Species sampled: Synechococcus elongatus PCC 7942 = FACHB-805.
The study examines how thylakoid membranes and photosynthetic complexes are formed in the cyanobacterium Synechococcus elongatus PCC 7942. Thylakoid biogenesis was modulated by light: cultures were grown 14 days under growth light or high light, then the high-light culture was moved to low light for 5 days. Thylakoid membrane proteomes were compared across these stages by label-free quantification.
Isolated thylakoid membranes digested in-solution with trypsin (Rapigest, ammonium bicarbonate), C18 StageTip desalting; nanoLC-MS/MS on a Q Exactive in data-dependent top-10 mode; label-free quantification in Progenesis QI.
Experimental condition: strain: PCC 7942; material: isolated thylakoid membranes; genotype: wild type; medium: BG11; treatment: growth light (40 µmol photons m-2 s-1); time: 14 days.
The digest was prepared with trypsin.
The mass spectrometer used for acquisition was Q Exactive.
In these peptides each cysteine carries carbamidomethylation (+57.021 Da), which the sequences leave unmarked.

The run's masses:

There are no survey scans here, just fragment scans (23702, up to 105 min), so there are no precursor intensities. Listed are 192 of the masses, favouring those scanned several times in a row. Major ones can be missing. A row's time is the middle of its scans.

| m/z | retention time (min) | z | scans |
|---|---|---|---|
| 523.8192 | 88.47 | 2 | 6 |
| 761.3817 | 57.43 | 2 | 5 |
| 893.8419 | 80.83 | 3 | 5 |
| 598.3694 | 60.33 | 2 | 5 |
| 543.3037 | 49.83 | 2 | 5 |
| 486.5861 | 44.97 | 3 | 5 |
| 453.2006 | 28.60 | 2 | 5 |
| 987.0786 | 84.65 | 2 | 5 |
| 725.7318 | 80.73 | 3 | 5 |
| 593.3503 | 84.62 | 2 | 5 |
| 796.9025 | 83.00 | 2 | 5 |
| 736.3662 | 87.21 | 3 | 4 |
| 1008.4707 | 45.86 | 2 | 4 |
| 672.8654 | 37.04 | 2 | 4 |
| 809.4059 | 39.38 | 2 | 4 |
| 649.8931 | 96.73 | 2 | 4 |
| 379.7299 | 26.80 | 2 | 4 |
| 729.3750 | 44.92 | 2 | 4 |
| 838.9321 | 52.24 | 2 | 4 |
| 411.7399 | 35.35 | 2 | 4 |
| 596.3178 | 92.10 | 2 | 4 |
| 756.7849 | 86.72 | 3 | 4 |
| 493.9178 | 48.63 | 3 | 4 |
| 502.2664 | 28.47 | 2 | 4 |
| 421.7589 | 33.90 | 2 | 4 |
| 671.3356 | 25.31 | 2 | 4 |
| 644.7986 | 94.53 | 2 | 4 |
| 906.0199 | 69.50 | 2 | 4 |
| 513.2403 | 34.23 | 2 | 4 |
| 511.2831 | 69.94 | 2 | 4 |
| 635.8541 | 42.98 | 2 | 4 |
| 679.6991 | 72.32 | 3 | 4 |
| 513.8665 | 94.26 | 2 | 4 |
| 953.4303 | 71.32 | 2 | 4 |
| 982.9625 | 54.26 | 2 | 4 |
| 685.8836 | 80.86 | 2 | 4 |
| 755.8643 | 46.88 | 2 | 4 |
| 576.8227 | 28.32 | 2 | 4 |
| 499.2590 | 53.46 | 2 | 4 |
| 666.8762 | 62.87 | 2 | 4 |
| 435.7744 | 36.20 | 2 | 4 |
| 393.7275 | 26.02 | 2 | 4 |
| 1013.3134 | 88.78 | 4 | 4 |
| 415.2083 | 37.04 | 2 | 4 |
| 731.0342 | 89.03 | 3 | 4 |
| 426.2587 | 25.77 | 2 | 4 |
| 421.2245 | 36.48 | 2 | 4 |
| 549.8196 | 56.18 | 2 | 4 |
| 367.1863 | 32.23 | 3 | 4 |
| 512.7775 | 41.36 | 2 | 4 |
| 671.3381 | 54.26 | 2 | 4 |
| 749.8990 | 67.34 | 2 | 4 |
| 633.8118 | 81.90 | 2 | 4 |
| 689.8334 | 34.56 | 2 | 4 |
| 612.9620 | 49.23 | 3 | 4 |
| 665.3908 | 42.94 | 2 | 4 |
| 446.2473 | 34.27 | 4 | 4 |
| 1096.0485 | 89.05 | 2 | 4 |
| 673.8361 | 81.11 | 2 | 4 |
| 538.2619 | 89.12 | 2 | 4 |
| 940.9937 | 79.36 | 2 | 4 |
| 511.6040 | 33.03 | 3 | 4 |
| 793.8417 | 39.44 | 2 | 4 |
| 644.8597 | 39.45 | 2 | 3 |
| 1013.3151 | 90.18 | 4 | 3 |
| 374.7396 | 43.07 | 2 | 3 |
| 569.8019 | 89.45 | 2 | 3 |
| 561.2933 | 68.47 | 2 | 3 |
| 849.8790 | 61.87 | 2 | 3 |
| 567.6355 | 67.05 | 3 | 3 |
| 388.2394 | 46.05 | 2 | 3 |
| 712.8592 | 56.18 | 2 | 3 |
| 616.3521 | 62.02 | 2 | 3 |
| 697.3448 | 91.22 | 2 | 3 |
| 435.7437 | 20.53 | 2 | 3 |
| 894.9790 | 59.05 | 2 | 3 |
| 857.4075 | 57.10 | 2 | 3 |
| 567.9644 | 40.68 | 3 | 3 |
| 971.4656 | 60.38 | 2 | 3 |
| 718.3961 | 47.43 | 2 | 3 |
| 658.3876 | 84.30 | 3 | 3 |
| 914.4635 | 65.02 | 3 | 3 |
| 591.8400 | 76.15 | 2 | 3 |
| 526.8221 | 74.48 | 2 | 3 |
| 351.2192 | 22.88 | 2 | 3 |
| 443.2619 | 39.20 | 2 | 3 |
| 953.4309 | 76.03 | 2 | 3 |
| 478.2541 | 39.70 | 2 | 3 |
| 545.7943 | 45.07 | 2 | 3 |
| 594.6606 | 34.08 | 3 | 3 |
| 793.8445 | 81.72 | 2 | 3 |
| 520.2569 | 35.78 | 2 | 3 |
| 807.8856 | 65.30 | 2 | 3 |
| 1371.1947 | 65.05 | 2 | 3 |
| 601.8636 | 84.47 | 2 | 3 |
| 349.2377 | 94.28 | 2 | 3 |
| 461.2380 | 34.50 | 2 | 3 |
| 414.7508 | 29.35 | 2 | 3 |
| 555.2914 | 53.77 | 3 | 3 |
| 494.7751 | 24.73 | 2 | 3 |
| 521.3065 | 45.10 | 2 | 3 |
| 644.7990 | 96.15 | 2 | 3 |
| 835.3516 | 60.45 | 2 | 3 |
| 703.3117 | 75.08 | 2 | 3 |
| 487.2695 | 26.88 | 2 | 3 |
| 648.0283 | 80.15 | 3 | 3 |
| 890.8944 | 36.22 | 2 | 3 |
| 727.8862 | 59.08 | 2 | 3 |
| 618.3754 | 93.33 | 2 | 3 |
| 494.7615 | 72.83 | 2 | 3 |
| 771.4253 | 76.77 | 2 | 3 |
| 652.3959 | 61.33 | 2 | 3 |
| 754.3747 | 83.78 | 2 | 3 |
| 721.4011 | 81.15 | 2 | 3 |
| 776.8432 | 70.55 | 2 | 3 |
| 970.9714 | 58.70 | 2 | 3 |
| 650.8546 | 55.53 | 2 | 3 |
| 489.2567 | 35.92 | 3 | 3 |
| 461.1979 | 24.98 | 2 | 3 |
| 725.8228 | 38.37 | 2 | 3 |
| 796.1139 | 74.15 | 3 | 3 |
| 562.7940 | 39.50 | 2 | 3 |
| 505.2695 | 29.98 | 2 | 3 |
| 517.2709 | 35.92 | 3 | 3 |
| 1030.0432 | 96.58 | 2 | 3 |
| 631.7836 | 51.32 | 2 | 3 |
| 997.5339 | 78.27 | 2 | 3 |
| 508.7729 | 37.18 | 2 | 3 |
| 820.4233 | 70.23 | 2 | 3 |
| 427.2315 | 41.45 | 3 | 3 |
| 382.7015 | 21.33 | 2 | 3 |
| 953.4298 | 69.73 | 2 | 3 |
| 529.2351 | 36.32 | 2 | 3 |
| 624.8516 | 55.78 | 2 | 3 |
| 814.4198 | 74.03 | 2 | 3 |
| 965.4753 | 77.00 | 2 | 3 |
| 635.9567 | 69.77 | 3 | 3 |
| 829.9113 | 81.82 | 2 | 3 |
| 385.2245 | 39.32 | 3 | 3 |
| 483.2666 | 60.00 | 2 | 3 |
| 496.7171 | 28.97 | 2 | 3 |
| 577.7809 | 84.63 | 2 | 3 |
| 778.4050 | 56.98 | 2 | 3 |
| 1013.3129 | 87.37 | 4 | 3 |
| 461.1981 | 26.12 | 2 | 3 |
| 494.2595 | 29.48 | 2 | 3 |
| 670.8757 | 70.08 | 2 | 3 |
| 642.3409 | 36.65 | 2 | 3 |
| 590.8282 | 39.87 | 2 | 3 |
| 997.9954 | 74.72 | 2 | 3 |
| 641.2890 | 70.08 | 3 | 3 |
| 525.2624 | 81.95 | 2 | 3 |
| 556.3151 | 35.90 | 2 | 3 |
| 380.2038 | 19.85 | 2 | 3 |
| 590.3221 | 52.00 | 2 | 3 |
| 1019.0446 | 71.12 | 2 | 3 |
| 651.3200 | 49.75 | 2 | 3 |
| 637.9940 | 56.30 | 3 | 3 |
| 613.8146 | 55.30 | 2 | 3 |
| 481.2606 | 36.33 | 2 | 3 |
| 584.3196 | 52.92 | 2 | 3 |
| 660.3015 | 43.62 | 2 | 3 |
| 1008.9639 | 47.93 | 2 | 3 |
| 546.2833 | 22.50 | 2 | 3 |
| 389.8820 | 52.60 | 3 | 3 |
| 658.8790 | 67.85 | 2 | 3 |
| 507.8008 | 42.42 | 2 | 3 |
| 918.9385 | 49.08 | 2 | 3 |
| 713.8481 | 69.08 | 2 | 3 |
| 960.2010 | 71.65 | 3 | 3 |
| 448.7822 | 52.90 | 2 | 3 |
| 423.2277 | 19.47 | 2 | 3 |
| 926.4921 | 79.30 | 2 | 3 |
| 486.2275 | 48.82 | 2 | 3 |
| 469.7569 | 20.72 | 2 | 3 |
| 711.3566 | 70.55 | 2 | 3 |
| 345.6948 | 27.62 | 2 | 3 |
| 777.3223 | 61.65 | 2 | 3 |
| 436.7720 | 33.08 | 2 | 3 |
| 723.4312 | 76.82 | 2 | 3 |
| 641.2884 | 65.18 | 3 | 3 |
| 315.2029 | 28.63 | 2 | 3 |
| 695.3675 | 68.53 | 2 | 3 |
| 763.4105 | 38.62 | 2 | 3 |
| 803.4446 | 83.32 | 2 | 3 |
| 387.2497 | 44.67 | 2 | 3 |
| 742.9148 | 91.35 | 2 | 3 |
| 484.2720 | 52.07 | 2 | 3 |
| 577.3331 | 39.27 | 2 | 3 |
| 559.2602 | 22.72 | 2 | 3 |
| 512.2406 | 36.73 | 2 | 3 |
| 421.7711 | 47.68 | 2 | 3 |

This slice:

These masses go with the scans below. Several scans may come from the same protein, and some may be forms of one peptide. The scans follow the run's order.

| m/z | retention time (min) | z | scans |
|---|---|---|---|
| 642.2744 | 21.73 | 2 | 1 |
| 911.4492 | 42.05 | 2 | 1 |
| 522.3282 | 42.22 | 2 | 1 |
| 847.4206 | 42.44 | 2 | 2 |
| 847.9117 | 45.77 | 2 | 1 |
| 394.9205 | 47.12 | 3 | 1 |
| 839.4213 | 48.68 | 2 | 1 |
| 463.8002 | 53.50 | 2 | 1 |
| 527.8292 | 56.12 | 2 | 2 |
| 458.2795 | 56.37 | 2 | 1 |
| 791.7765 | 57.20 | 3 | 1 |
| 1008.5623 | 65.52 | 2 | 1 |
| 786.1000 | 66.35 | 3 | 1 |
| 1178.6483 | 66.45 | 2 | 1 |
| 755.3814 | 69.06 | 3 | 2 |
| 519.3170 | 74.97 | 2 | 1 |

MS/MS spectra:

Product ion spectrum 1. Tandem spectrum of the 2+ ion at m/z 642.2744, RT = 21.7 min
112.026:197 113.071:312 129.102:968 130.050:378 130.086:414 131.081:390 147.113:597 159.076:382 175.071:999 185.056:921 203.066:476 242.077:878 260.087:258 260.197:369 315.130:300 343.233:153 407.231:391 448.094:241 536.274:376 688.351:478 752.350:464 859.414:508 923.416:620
Possible peptides:
- DSGTGNSEEM[Oxidation]LK [0.99]
Assignments:
- a2, 175.071
- y1-H2O, 129.102
- b2-H2O, 185.056
- b3-H2O, 242.077
- y8, 923.416
- y1, 147.113
- y8-CH4SO, 859.414
- y6-CH4SO, 688.351
- b2, 203.066
- y6, 752.350
- y1-NH3, 130.086
- y3, 407.231
- int. GT-CO, 131.081
- int. GT, 159.076
- y4, 536.274
- y2, 260.197
- b3, 260.087
- y3-CH4SO, 343.233

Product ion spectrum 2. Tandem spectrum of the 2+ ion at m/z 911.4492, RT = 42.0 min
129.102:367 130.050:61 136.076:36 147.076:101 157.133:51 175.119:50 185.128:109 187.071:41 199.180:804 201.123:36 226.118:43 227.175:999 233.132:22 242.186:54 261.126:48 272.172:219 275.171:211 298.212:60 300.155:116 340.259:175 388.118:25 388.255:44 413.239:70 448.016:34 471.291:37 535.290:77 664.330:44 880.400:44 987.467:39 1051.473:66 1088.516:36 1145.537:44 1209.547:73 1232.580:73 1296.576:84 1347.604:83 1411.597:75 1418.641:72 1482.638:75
Possible peptides:
- ILLADSGTGNSEEM[Oxidation]LKQ [0.99]
Assignments:
- b2, 227.175
- a2, 199.180
- y2, 275.171
- b3, 340.259
- int. LAD, 300.155
- int. LA, 185.128
- y1, 147.076
- y12, 1296.576
- y13-CH4SO, 1347.604
- y4, 535.290
- y14, 1482.638
- y13, 1411.597
- y11, 1209.547
- y12-CH4SO, 1232.580
- y14-CH4SO, 1418.641
- int. LLAD, 413.239
- y9, 1051.473
- y1-NH3, 130.050
- int. LLA, 298.212
- int. LK, 242.186
- int. LA-CO, 157.133
- int. M[Oxidation]L, 261.126
- y11-CH4SO, 1145.537
- y7, 880.400
- y5, 664.330
- y3, 388.255
- int. AD, 187.071
- y9-CH4SO, 987.467
- y4-CH4SO, 471.291
- y10-CH4SO, 1088.516
- int. M[Oxidation]L-CO, 233.132

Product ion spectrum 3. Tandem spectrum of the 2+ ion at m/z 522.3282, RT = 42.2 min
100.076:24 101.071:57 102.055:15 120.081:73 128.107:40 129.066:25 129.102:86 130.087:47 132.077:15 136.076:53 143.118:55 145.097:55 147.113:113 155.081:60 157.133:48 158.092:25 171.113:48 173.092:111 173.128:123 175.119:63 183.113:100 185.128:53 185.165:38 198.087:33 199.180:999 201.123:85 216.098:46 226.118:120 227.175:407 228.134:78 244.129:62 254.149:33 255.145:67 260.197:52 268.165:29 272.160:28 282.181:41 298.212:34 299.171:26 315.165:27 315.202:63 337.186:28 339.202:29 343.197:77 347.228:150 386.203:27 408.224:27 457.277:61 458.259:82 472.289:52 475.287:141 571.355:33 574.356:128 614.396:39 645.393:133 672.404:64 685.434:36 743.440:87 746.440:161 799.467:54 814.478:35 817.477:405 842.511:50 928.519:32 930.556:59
Possible peptides:
- LLATAVQSLK [0.99]
Assignments:
- a2, 199.180
- b2, 227.175
- y8, 817.477
- y7, 746.440
- y3, 347.228
- y4, 475.287
- y6, 645.393
- y5, 574.356
- int. SL-CO, 173.128
- int. ATA-H2O, 226.118
- y1, 147.113
- int. AT, 173.092
- int. SL-H2O, 183.113
- y1-H2O, 129.102
- int. SL, 201.123
- y4-NH3, 458.259
- int. VQ, 228.134
- int. ATAV, 343.197
- int. ATA, 244.129
- y4-H2O, 457.277
- int. AT-H2O, 155.081
- y9, 930.556
- imm. Q, 101.071
- int. AV-CO, 143.118
- int. AT-CO, 145.097
- y8-H2O, 799.467
- int. LA, 185.128
- y2, 260.197
- int. LA-CO, 157.133
- int. AV, 171.113
- y1-NH3, 130.087
- int. QS, 216.098
- b3, 298.212
- int. TAV-H2O, 254.149
- int. QS-H2O, 198.087
- int. TAV, 272.160
- int. AVQS, 386.203
- int. VQS, 315.165
- int. AVQ, 299.171

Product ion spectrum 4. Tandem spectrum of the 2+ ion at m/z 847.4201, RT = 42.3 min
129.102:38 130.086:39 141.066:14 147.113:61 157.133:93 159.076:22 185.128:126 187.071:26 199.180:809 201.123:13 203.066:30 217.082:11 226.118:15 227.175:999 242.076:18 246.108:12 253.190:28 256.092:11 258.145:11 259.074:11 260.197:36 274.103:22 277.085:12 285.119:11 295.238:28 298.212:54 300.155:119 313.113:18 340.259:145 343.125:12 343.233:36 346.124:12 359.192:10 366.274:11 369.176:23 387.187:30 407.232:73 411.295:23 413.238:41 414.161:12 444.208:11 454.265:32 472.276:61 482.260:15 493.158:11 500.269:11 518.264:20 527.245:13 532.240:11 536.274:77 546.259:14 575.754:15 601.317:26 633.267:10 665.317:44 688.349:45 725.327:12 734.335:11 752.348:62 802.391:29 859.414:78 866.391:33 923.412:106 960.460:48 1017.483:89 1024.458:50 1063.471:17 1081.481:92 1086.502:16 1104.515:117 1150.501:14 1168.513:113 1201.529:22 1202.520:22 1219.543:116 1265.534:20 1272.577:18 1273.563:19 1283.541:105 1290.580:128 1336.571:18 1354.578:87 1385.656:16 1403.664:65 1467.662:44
Against scan 2, this peptide measures about 128.06 Da lighter. Recurring here: scan 2's b2 and b3. Moved by the same mass: that scan's y2 to 147.113 (y1 here), y3 to 260.197 (y2 here), y4 to 407.232 (y3 here), y5 to 536.274 (y4 here), y7 to 752.348 (y6 here).
Possible peptides:
- ILLADSGTGNSEEM[Oxidation]LK [0.99]
Assignments:
- b2, 227.175
- a2, 199.180
- b3, 340.259
- y13-CH4SO, 1290.580
- int. LA, 185.128
- int. LAD, 300.155
- y11-CH4SO, 1104.515
- y12-CH4SO, 1219.543
- y11, 1168.513
- y8, 923.412
- y12, 1283.541
- int. LA-CO, 157.133
- y10, 1081.481
- y10-CH4SO, 1017.483
- y13, 1354.578
- y8-CH4SO, 859.414
- y4, 536.274
- y3, 407.232
- y14-CH4SO, 1403.664
- y6, 752.348
- y4-CH4SO, 472.276
- y1, 147.113
- int. LLA, 298.212
- y9, 1024.458
- y9-CH4SO, 960.460
- y6-CH4SO, 688.349
- y5, 665.317
- y14, 1467.662
- int. LLAD, 413.238
- y1-NH3, 130.086
- y1-H2O, 129.102
- y2, 260.197
- y3-CH4SO, 343.233
- y7, 866.391
- int. LADS, 387.187
- int. DS, 203.066
- y7-CH4SO, 802.391
- y5-CH4SO, 601.317
- int. AD, 187.071
- b4, 411.295
- int. ADS, 274.103
- int. GT, 159.076
- y12-H2O, 1265.534
- y4-H2O, 518.264
- y13-H2O, 1336.571
- y10-H2O, 1063.471
- y11-H2O(2+), 575.754
- int. GT-H2O, 141.066
- y11-H2O, 1150.501
- int. SGT, 246.108
- int. EM[Oxidation], 277.085
- int. SEE, 346.124
- y14-H2O(2+), 725.327
- y14(2+), 734.335
- int. ADS-H2O, 256.092
- int. SEEM[Oxidation], 493.158
- int. EM[Oxidation]-H2O, 259.074
- y10-H2O(2+), 532.240
- int. SE, 217.082
- y12-H2O(2+), 633.267

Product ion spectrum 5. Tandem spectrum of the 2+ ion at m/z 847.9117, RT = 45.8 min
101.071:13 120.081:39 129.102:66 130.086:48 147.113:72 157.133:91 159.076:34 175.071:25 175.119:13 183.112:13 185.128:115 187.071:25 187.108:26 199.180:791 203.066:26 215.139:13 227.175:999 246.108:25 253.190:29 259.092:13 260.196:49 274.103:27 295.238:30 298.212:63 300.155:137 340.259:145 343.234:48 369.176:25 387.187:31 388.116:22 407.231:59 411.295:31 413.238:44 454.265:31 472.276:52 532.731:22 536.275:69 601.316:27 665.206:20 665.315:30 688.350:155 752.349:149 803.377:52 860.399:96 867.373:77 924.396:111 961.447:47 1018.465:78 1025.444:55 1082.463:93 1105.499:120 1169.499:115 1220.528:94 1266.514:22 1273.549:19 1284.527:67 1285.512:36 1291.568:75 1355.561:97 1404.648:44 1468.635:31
Against scan 4, this peptide measures about 0.98 Da heavier. The peaks in common include scan 4's b3, b4, y1, y2, y3, y4, y5 and y6. Moved by the same mass: that scan's y7 to 867.373, y8 to 924.396, y9 to 1025.444, y10 to 1082.463, y11 to 1169.499.
Possible peptides:
- ILLADSGTGN[Deamidated]SEEM[Oxidation]LK [0.99]
Assignments:
- b2, 227.175
- a2, 199.180
- y6-CH4SO, 688.350
- y6, 752.349
- b3, 340.259
- int. LAD, 300.155
- y11-CH4SO, 1105.499
- int. LA, 185.128
- y11, 1169.499
- y8, 924.396
- y13, 1355.561
- y8-CH4SO, 860.399
- y12-CH4SO, 1220.528
- y10, 1082.463
- int. LA-CO, 157.133
- y10-CH4SO, 1018.465
- y7, 867.373
- y13-CH4SO, 1291.568
- y1, 147.113
- y4, 536.275
- y12, 1284.527
- y1-H2O, 129.102
- int. LLA, 298.212
- y3, 407.231
- y9, 1025.444
- y7-CH4SO, 803.377
- y4-CH4SO, 472.276
- y2, 260.196
- y1-NH3, 130.086
- y3-CH4SO, 343.234
- y9-CH4SO, 961.447
- y14-CH4SO, 1404.648
- int. LLAD, 413.238
- int. GT, 159.076
- y14, 1468.635
- b4, 411.295
- int. LADS, 387.187
- y5, 665.315
- int. ADS, 274.103
- y5-CH4SO, 601.316
- int. DS, 203.066
- int. AD, 187.071
- int. SGT, 246.108
- int. DS-CO, 175.071
- y10-H2O(2+), 532.731
- y12-H2O, 1266.514
- int. EE, 259.092

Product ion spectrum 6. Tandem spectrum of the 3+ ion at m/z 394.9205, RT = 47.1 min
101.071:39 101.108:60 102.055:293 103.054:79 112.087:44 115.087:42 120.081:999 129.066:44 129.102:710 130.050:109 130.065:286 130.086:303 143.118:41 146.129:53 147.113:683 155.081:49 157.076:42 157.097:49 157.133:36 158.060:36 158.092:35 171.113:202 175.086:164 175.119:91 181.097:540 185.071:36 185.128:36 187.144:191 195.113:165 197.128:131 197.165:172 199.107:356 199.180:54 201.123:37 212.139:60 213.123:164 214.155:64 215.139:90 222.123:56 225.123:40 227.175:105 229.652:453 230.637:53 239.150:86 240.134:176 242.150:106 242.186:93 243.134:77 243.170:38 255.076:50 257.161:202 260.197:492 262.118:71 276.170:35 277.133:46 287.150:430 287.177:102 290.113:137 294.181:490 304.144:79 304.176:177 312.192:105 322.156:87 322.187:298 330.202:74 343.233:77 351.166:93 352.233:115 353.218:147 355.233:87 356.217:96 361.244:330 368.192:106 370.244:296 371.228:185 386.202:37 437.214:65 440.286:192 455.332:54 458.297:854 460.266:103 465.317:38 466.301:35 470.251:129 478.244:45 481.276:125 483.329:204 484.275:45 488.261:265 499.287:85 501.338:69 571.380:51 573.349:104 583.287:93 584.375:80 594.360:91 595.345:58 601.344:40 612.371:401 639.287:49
Possible peptides:
- KQLLEIPTLK [0.99]
Assignments:
- b2-H2O(2+), 120.081
- y4, 458.297
- y1-H2O, 129.102
- y1, 147.113
- int. PT-H2O, 181.097
- y2, 260.197
- int. IPT-H2O, 294.181
- y4(2+), 229.652
- b5, 612.371
- int. PT, 199.107
- y3, 361.244
- y1-NH3, 130.086
- b3, 370.244
- imm. E, 102.055
- b4, 483.329
- b2, 257.161
- int. PT-CO, 171.113
- y4-H2O, 440.286
- int. TL-CO, 187.144
- b2-NH3, 240.134
- b3-NH3, 353.218
- int. TL-H2O, 197.128
- b3-H2O, 352.233
- int. QL, 242.150
- int. LL, 227.175
- int. IPT, 312.192
- int. LLE, 356.217
- y2-H2O, 242.186
- b5-H2O, 594.360
- int. TL, 215.139
- int. QLL, 355.233
- b2-H2O, 239.150
- a5, 584.375
- int. LE, 243.134
- y3-H2O, 343.233
- int. QL-CO, 214.155
- a1, 101.108
- b5-NH3, 595.345
- int. LL-CO, 199.180
- a4, 455.332
- y5, 571.380
- int. QLLE, 484.275
- int. LE-H2O, 225.123
- imm. Q, 101.071
- b4-H2O, 465.317
- y2-NH3, 243.170
- b4-NH3, 466.301

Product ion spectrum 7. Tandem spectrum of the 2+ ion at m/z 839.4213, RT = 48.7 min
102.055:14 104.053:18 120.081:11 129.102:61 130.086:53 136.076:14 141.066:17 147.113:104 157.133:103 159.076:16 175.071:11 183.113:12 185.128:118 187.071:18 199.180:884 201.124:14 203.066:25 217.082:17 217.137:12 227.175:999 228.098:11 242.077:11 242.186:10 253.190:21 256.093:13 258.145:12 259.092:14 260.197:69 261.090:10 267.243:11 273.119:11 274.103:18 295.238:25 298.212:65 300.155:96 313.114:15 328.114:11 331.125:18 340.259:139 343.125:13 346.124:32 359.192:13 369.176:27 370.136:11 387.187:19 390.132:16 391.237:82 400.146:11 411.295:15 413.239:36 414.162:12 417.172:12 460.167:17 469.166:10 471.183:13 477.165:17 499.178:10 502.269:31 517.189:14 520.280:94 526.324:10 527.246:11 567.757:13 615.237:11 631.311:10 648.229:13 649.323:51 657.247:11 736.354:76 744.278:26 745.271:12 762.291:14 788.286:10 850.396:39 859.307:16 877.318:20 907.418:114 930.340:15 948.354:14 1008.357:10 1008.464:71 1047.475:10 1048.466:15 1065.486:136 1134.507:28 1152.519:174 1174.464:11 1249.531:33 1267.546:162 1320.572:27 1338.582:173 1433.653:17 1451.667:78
Compared with scan 4, the neutral mass is about 16.00 Da lighter. Recurring here: that scan's b2, b3, b4, y1 and y2. Moved by the same mass: that scan's y3 to 391.237, y4 to 520.280, y5 to 649.323, y6 to 736.354, y7 to 850.396.
Possible peptides:
- ILLADSGTGNSEEMLK [0.99]
Assignments:
- b2, 227.175
- a2, 199.180
- y11, 1152.519
- y13, 1338.582
- y12, 1267.546
- b3, 340.259
- y10, 1065.486
- int. LA, 185.128
- y8, 907.418
- y1, 147.113
- int. LA-CO, 157.133
- int. LAD, 300.155
- y4, 520.280
- y3, 391.237
- y14, 1451.667
- y6, 736.354
- y9, 1008.464
- y2, 260.197
- int. LLA, 298.212
- y1-H2O, 129.102
- y1-NH3, 130.086
- y5, 649.323
- y7, 850.396
- int. LLAD, 413.239
- y12-H2O, 1249.531
- int. SEE, 346.124
- y4-H2O, 502.269
- y11-H2O, 1134.507
- y13-H2O, 1320.572
- int. DS, 203.066
- int. LADS, 387.187
- int. NSE, 331.125
- int. ADS, 274.103
- int. AD, 187.071
- imm. M, 104.053
- int. SEEM, 477.165
- int. SE, 217.082
- int. GT-H2O, 141.066
- int. NSEE, 460.167
- y14-H2O, 1433.653
- int. EEM, 390.132
- int. GT, 159.076
- y10-NH3, 1048.466
- b4, 411.295
- int. NSE-H2O, 313.114
- imm. E, 102.055
- int. EE, 259.092
- y11-H2O(2+), 567.757
- int. ADS-H2O, 256.093
- int. SEE-H2O, 328.114
- int. DS-CO, 175.071
- int. TGN, 273.119
- y2-H2O, 242.186
- int. EM, 261.090
- b5, 526.324
- y10-H2O, 1047.475
- y5-H2O, 631.311

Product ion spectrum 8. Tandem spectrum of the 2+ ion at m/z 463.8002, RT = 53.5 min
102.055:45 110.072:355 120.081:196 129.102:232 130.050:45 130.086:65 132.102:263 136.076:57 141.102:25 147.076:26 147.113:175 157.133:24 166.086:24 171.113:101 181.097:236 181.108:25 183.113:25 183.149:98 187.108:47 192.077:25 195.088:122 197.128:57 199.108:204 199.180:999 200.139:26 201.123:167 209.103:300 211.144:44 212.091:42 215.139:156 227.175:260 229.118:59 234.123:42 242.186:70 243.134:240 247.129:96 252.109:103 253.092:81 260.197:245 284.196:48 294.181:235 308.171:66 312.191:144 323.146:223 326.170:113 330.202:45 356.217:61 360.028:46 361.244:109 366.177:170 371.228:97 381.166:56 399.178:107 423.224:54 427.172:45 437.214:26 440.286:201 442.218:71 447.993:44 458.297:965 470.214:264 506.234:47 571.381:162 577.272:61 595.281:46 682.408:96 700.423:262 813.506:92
Relative to scan 6, this peptide measures about 256.15 Da lighter. The peaks in common include that scan's y1, y2, y3, y4 and y5. Moved by the same mass: that scan's b4 to 227.175 (b2 here), b5 to 356.217 (b3 here).
Possible peptides:
- LLEIPTLK [0.99]
Assignments:
- a2, 199.180
- y4, 458.297
- y6, 700.423
- b2, 227.175
- y2, 260.197
- int. IPT-H2O, 294.181
- y1-H2O, 129.102
- y4-H2O, 440.286
- y1, 147.113
- y5, 571.381
- int. IPT, 312.191
- y3, 361.244
- y6-H2O, 682.408
- y7, 813.506
- y2-H2O, 242.186
- y1-NH3, 130.086
- b3, 356.217
- imm. E, 102.055

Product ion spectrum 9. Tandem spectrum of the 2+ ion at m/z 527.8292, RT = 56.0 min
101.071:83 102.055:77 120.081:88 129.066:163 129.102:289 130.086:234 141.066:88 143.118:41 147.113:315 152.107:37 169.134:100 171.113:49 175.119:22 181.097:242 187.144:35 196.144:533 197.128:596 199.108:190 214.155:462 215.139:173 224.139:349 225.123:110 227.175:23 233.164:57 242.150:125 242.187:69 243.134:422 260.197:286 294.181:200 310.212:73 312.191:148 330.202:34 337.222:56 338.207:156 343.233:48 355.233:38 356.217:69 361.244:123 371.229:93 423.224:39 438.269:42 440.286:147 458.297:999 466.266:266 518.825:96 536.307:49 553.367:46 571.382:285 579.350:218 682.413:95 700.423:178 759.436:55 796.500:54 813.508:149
Against scan 8, the neutral mass is about 128.06 Da heavier. Shared peaks include scan 8's y1, y2, y3, y4, y5, y6 and y7. Moved by the same mass: that scan's b2 to 355.233 (b3 here).
Possible peptides:
- QLLEIPTLK [0.99]
Assignments:
- y4, 458.297
- int. TL-H2O, 197.128
- a2, 214.155
- int. LE, 243.134
- b2-H2O, 224.139
- y1, 147.113
- y1-H2O, 129.102
- y2, 260.197
- y5, 571.382
- b4-H2O, 466.266
- int. PT-H2O, 181.097
- y1-NH3, 130.086
- b5-H2O, 579.350
- int. IPT-H2O, 294.181
- int. PT, 199.108
- y6, 700.423
- int. TL, 215.139
- b3-NH3, 338.207
- y7, 813.508
- int. IPT, 312.191
- y4-H2O, 440.286
- b2, 242.150
- y3, 361.244
- b2-NH3, 225.123
- parent-H2O(2+), 518.825
- y6-H2O, 682.413
- a1, 101.071
- imm. E, 102.055
- y2-H2O, 242.187
- int. LLE, 356.217
- b3-H2O, 337.222
- int. PT-CO, 171.113
- y3-H2O, 343.233
- y5-H2O, 553.367
- b3, 355.233
- int. TL-CO, 187.144
- int. LL, 227.175

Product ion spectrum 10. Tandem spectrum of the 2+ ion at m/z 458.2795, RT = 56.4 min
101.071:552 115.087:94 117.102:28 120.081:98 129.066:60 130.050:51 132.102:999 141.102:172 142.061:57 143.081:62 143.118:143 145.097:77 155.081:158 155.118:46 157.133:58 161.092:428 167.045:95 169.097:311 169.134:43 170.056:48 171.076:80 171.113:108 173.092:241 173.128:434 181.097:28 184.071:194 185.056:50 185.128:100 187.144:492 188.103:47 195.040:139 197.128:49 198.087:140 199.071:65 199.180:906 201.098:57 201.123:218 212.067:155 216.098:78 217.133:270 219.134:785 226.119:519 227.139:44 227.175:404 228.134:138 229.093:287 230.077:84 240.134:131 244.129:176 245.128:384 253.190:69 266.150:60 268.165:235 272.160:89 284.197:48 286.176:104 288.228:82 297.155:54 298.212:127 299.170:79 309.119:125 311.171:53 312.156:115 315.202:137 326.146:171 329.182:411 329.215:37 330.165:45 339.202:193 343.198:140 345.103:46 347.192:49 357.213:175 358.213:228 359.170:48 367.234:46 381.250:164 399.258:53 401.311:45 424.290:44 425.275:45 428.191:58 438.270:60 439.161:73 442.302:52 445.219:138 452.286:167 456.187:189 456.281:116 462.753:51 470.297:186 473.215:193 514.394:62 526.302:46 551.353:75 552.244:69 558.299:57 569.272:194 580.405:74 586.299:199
Against scan 3, the neutral mass is about 128.10 Da lighter. Recurring here: scan 3's b2 and b3. Moved by the same mass: scan 3's y2 to 132.102 (y1 here), y3 to 219.134 (y2 here), y4 to 347.192 (y3 here).
Possible peptides:
- LLATAVQSL [0.99]
Assignments:
- y1, 132.102
- a2, 199.180
- y2, 219.134
- imm. Q, 101.071
- int. ATA-H2O, 226.119
- y3-H2O, 329.182
- b2, 227.175
- int. LAT-H2O, 268.165
- y2-H2O, 201.123
- b5, 470.297
- int. ATA, 244.129
- int. LATA, 357.213
- b5-H2O, 452.286
- b4-H2O, 381.250
- int. ATAV, 343.198
- b3, 298.212
- int. LAT, 286.176
- int. TAV, 272.160
- int. AVQ, 299.170
- b6-H2O, 551.353
- b4, 399.258
- a5, 442.302
- y3, 347.192
- y3-NH3, 330.165

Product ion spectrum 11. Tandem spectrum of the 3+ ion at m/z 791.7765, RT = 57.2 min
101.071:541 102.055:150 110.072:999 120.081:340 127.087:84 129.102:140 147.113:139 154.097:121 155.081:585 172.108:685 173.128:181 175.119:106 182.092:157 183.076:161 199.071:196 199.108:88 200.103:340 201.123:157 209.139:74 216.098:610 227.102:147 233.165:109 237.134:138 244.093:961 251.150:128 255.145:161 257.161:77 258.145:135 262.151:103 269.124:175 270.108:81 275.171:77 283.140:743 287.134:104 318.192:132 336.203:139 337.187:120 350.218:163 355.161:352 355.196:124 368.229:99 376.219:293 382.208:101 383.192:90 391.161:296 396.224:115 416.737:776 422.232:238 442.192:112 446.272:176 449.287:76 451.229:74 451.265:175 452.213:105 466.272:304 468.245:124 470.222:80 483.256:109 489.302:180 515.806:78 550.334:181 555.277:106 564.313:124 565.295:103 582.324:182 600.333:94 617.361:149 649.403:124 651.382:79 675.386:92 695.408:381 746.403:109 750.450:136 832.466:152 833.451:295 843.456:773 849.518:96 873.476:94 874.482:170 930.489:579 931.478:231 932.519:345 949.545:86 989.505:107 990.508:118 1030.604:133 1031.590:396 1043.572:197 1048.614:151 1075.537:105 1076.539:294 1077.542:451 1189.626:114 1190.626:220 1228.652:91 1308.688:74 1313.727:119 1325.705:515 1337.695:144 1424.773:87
Possible peptides:
- QASISILHVVPGQISPEQLTQK [0.99]
Assignments:
- imm. H, 110.072
- b8-H2O(2+), 416.737
- y7, 843.456
- int. PGQ, 283.140
- a2, 172.108
- int. PG, 155.081
- y8, 930.489
- a1, 101.071
- y12, 1325.705
- b10-NH3, 1031.590
- b7-H2O, 695.408
- int. PEQ, 355.161
- b9-NH3, 932.519
- b2, 200.103
- b9-H2O(2+), 466.272
- b8-NH3, 833.451
- y3, 376.219
- y7(2+), 422.232
- y9, 1043.572
- b6-H2O, 582.324
- int. SI-CO, 173.128
- y4, 489.302
- int. SILH, 451.265
- b3-H2O, 269.124
- int. LHV, 350.218
- b2-NH3, 183.076
- int. SI, 201.123
- b2-H2O, 182.092
- b8-H2O, 832.466
- b10, 1048.614
- imm. E, 102.055
- y5, 617.361
- int. PE, 227.102
- y1-H2O, 129.102
- int. HVV, 336.203
- y1, 147.113
- int. HV, 237.134
- y2-NH3, 258.145
- b10-H2O, 1030.604
- int. LH, 251.150
- int. PEQL, 468.245
- b13-NH3, 1313.727
- int. PGQI, 396.224
- int. SPEQ, 442.192
- y6, 746.403
- int. PGQIS, 483.256
- b3, 287.134
- b4-H2O, 382.208
- b6, 600.333
- y11, 1228.652
- b4-NH3, 383.192
- int. PE-CO, 199.108
- y13, 1424.773
- b9, 949.545
- int. PG-CO, 127.087
- b3-NH3, 270.108
- b5-NH3, 470.222
- b10-H2O(2+), 515.806
- y2-H2O, 257.161
- y2, 275.171
- int. LHVV, 449.287
- y12-NH3, 1308.688
- int. HV-CO, 209.139

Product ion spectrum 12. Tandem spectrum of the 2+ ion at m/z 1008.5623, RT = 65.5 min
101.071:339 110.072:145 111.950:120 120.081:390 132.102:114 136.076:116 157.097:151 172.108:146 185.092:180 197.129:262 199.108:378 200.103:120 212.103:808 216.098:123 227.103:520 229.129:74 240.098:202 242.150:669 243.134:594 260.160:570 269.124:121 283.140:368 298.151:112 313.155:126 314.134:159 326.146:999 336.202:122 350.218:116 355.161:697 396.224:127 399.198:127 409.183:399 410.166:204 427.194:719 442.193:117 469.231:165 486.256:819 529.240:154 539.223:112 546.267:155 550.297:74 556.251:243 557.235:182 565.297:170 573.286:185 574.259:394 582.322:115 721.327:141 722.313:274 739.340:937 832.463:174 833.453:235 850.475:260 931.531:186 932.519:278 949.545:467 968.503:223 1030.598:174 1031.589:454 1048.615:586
Compared with scan 11, this peptide measures about 357.20 Da lighter. Recurring here: scan 11's b2, b9 and b10. Shifted by that mass: that scan's y4 to 132.102 (y1 here), y5 to 260.160 (y2 here), y7 to 486.256 (y4 here), y8 to 573.286 (y5 here), y12 to 968.503 (y9 here).
Possible peptides:
- QASISILHVVPGQISPEQL [0.90]
Assignments:
- y4, 486.256
- int. PEQ, 355.161
- y2-H2O, 242.150
- y2-NH3, 243.134
- b10, 1048.615
- y2, 260.160
- b9, 949.545
- b10-NH3, 1031.589
- int. PGQ, 283.140
- a1, 101.071
- b9-NH3, 932.519
- b8, 850.475
- b8-NH3, 833.453
- y9, 968.503
- b9-H2O, 931.531
- y5, 573.286
- b10-H2O, 1030.598
- b8-H2O, 832.463
- y4-NH3, 469.231
- int. SPE, 314.134
- a2, 172.108
- imm. H, 110.072
- int. PGQI, 396.224
- int. HVV, 336.202
- b3-H2O, 269.124
- b2, 200.103
- int. SPEQ, 442.193
- int. LHV, 350.218
- b6-H2O, 582.322
- y1, 132.102

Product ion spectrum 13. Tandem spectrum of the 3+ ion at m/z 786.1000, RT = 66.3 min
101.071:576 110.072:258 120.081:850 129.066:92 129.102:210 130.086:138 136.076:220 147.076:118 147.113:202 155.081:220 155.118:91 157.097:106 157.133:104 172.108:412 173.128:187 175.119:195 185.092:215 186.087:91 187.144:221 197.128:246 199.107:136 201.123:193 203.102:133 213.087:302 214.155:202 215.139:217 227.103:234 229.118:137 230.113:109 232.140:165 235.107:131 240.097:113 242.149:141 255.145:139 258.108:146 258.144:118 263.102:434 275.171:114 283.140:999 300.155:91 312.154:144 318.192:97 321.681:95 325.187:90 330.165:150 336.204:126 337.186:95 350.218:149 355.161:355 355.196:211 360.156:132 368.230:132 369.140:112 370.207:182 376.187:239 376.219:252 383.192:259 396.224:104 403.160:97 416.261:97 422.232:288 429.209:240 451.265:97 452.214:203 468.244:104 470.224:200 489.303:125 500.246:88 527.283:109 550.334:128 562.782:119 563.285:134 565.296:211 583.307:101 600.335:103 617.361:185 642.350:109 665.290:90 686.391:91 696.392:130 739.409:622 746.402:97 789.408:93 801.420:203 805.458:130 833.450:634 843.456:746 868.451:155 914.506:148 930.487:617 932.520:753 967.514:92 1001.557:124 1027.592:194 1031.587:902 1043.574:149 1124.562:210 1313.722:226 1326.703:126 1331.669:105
Against scan 11, the neutral mass is about 17.03 Da lighter. The peaks in common include that scan's y3, y4, y5, y6, y7, y7(2+), y8 and y9. Moved by the same mass: that scan's b6 to 583.307, b9 to 932.520, b10 to 1031.587.
Possible peptides:
- [Gln->pyro-Glu]-QASISILHVVPGQISPEQLTQK [0.99]
Assignments:
- int. PGQ, 283.140
- b10, 1031.587
- b9, 932.520
- y7, 843.456
- b8, 833.450
- y8, 930.487
- imm. Q, 101.071
- int. PEQ, 355.161
- y7(2+), 422.232
- b4, 383.192
- imm. H, 110.072
- y3, 376.219
- b13, 1313.722
- a2, 155.081
- a4, 355.196
- b6-H2O, 565.296
- y1-H2O, 129.102
- b5-H2O, 452.214
- y1, 147.113
- b5, 470.224
- y5, 617.361
- y9, 1043.574
- int. LHV, 350.218
- b9-H2O, 914.506
- y1-NH3, 130.086
- b7, 696.392
- a8, 805.458
- int. HVV, 336.204
- y4, 489.303
- y2-NH3, 258.144
- y2, 275.171
- int. PGQI, 396.224
- int. PEQL, 468.244
- y5-NH3, 600.335
- b6, 583.307
- int. SILH, 451.265
- y6, 746.402

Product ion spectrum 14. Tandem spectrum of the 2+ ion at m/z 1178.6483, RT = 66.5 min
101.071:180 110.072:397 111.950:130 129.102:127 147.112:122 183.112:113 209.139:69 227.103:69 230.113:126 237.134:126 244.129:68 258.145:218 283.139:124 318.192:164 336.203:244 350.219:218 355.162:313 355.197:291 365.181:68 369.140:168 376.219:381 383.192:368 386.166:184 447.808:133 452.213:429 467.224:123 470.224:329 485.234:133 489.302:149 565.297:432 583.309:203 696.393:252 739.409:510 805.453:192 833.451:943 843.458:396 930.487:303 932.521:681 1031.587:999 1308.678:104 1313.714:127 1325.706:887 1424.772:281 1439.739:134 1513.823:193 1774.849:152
Same neutral mass as scan 13, in a different charge state and at about the same time. Recurring here: that scan's b9, b10, b13, y1, y3, y4, y7 and y8.
Possible peptides:
- [Gln->pyro-Glu]-QASISILHVVPGQISPEQLTQK [0.99]
Assignments:
- b10, 1031.587
- b8, 833.451
- y12, 1325.706
- b9, 932.521
- b6-H2O, 565.297
- b5-H2O, 452.213
- imm. H, 110.072
- y7, 843.458
- y3, 376.219
- b4, 383.192
- b5, 470.224
- int. PEQ, 355.162
- y8, 930.487
- a4, 355.197
- y13, 1424.772
- b7, 696.393
- int. HVV, 336.203
- int. LHV, 350.219
- y2-NH3, 258.145
- b6, 583.309
- b15, 1513.823
- a8, 805.453
- imm. Q, 101.071
- y4, 489.302
- y1-H2O, 129.102
- b13, 1313.714
- int. TQ, 230.113
- int. HV, 237.134
- int. PGQ, 283.139
- y1, 147.112
- y12-NH3, 1308.678
- int. PE, 227.103
- int. HV-CO, 209.139
- b4-H2O, 365.181

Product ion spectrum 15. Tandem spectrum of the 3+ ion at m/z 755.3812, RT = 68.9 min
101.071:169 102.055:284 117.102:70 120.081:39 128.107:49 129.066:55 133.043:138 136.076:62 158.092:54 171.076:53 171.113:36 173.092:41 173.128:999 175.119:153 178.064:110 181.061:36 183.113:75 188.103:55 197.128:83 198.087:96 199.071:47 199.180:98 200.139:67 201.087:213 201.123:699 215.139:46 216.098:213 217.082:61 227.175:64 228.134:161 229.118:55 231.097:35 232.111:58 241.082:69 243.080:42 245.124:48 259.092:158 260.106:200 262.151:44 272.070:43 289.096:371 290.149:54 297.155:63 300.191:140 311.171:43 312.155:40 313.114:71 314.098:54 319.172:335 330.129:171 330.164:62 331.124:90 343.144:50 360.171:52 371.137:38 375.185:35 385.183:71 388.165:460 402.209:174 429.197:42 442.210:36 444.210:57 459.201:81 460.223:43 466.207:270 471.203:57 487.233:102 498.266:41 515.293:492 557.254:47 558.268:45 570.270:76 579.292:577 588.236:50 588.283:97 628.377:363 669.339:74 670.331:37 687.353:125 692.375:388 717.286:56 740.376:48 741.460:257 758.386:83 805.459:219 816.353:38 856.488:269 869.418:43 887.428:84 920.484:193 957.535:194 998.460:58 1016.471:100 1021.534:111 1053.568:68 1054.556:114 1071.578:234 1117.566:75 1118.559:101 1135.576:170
Possible peptides:
- TVVCQVAEEINTDLIIM[Oxidation]GSR [0.99]
Assignments:
- a2, 173.128
- b2, 201.123
- y5, 579.292
- y5-CH4SO, 515.293
- int. VCQ, 388.165
- y6, 692.375
- int. CQ, 289.096
- y6-CH4SO, 628.377
- y3, 319.172
- imm. E, 102.055
- y4, 466.207
- y8-CH4SO, 856.488
- y7-CH4SO, 741.460
- y10-CH4SO, 1071.578
- y7, 805.459
- int. AE, 201.087
- int. NT, 216.098
- int. VC, 260.106
- y9-CH4SO, 957.535
- y8, 920.484
- y4-CH4SO, 402.209
- int. AEE, 330.129
- y10, 1135.576
- imm. Q, 101.071
- int. QV, 228.134
- int. EE, 259.092
- y1, 175.119
- b3, 300.191
- imm. C(cam), 133.043
- b6, 687.353
- y9, 1021.534
- int. VVCQ, 487.233
- y10-NH3, 1118.559
- b9, 1016.471
- int. LI-CO, 199.180
- b5, 588.283
- int. NT-H2O, 198.087
- int. NTD, 331.124
- b8, 887.428
- b7, 758.386
- int. CQVA, 459.201
- b5-H2O, 570.270
- b2-H2O, 183.113
- y10-H2O, 1117.566
- b6-H2O, 669.339
- int. NTD-H2O, 313.114
- int. EE-H2O, 241.082
- int. QV-CO, 200.139
- int. LI, 227.175
- int. TDL, 330.164
- int. TD, 217.082
- b9-H2O, 998.460
- int. VC-CO, 232.111
- int. INTD, 444.210
- int. NT-CO, 188.103
- int. DL, 229.118
- y1-NH3, 158.092
- y5(2+), 290.149
- b7-H2O, 740.376
- y2-NH3, 245.124
- int. TD-H2O, 199.071
- y2, 262.151
- b4, 460.223
- b8-H2O, 869.418
- int. VAEE, 429.197
- int. AE-CO, 173.092
- int. TDL-H2O, 312.155
- int. VA, 171.113
- b4-H2O, 442.210
- int. EE-CO, 231.097

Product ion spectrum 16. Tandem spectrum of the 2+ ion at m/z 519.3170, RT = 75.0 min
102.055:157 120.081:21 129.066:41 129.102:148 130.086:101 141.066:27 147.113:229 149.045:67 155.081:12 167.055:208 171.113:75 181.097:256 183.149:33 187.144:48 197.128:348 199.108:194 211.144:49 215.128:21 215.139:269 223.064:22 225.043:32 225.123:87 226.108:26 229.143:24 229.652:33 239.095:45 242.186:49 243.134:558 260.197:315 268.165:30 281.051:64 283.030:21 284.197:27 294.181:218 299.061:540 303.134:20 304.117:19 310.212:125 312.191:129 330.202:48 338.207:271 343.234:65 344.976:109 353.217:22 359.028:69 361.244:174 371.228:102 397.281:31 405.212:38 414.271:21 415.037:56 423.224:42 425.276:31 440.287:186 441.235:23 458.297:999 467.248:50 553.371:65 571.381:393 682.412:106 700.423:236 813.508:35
Against scan 9, the neutral mass is about 17.02 Da lighter. Recurring here: scan 9's y1, y2, y3, y4, y5, y6 and y7. Moved by the same mass: scan 9's b2 to 225.123, b3 to 338.207.
Possible peptides:
- [Gln->pyro-Glu]-QLLEIPTLK [0.99]
Assignments:
- y4, 458.297
- int. LE, 243.134
- y5, 571.381
- a2, 197.128
- y2, 260.197
- b3, 338.207
- int. TL, 215.139
- int. PT-H2O, 181.097
- y6, 700.423
- y1, 147.113
- int. IPT-H2O, 294.181
- int. PT, 199.108
- y4-H2O, 440.287
- y3, 361.244
- imm. E, 102.055
- y1-H2O, 129.102
- int. IPT, 312.191
- a3, 310.212
- y6-H2O, 682.412
- y1-NH3, 130.086
- b2, 225.123
- int. PT-CO, 171.113
- y3-H2O, 343.234
- y5-H2O, 553.371
- b4, 467.248
- y2-H2O, 242.186
- int. IP, 211.144
- int. TL-CO, 187.144
- y7, 813.508
- int. IP-CO, 183.149
- y4(2+), 229.652
- int. IPTL, 425.276
- int. EIPT, 441.235

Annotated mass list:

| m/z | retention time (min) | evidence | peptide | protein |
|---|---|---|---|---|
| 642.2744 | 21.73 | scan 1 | DSGTGNSEEM[Oxidation]LK | UspA domain-containing protein (Q31QD7) |
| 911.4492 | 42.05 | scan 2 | ILLADSGTGNSEEM[Oxidation]LKQ | UspA domain-containing protein (Q31QD7) |
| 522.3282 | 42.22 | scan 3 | LLATAVQSLK | UspA domain-containing protein (Q31QD7) |
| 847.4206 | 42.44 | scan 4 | ILLADSGTGNSEEM[Oxidation]LK | UspA domain-containing protein (Q31QD7) |
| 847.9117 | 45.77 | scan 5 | ILLADSGTGN[Deamidated]SEEM[Oxidation]LK | UspA domain-containing protein (Q31QD7) |
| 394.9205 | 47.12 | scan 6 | KQLLEIPTLK | UspA domain-containing protein (Q31QD7) |
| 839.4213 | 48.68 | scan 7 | ILLADSGTGNSEEMLK | UspA domain-containing protein (Q31QD7) |
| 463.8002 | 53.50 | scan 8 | LLEIPTLK | UspA domain-containing protein (Q31QD7) |
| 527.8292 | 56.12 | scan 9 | QLLEIPTLK | UspA domain-containing protein (Q31QD7) |
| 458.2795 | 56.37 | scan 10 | LLATAVQSL | UspA domain-containing protein (Q31QD7) |
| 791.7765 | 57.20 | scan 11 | QASISILHVVPGQISPEQLTQK | UspA domain-containing protein (Q31QD7) |
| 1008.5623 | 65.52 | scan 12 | QASISILHVVPGQISPEQL | UspA domain-containing protein (Q31QD7) |
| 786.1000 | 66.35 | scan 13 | [Gln->pyro-Glu]-QASISILHVVPGQISPEQLTQK | UspA domain-containing protein (Q31QD7) |
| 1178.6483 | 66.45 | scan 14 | [Gln->pyro-Glu]-QASISILHVVPGQISPEQLTQK | UspA domain-containing protein (Q31QD7) |
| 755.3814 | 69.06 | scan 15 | TVVCQVAEEINTDLIIM[Oxidation]GSR | UspA domain-containing protein (Q31QD7) |
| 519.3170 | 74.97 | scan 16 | [Gln->pyro-Glu]-QLLEIPTLK | UspA domain-containing protein (Q31QD7) |

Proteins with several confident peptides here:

- Scans 1, 2, 3, 4, 5, 6, 7, 8, 9, 10, 11, 12, 13, 14, 15 and 16: 11 peptides of UspA domain-containing protein (Synpcc7942_0700, Q31QD7). These scans cover residues 34-80, 87-96 and 113-132 of its 306 residues.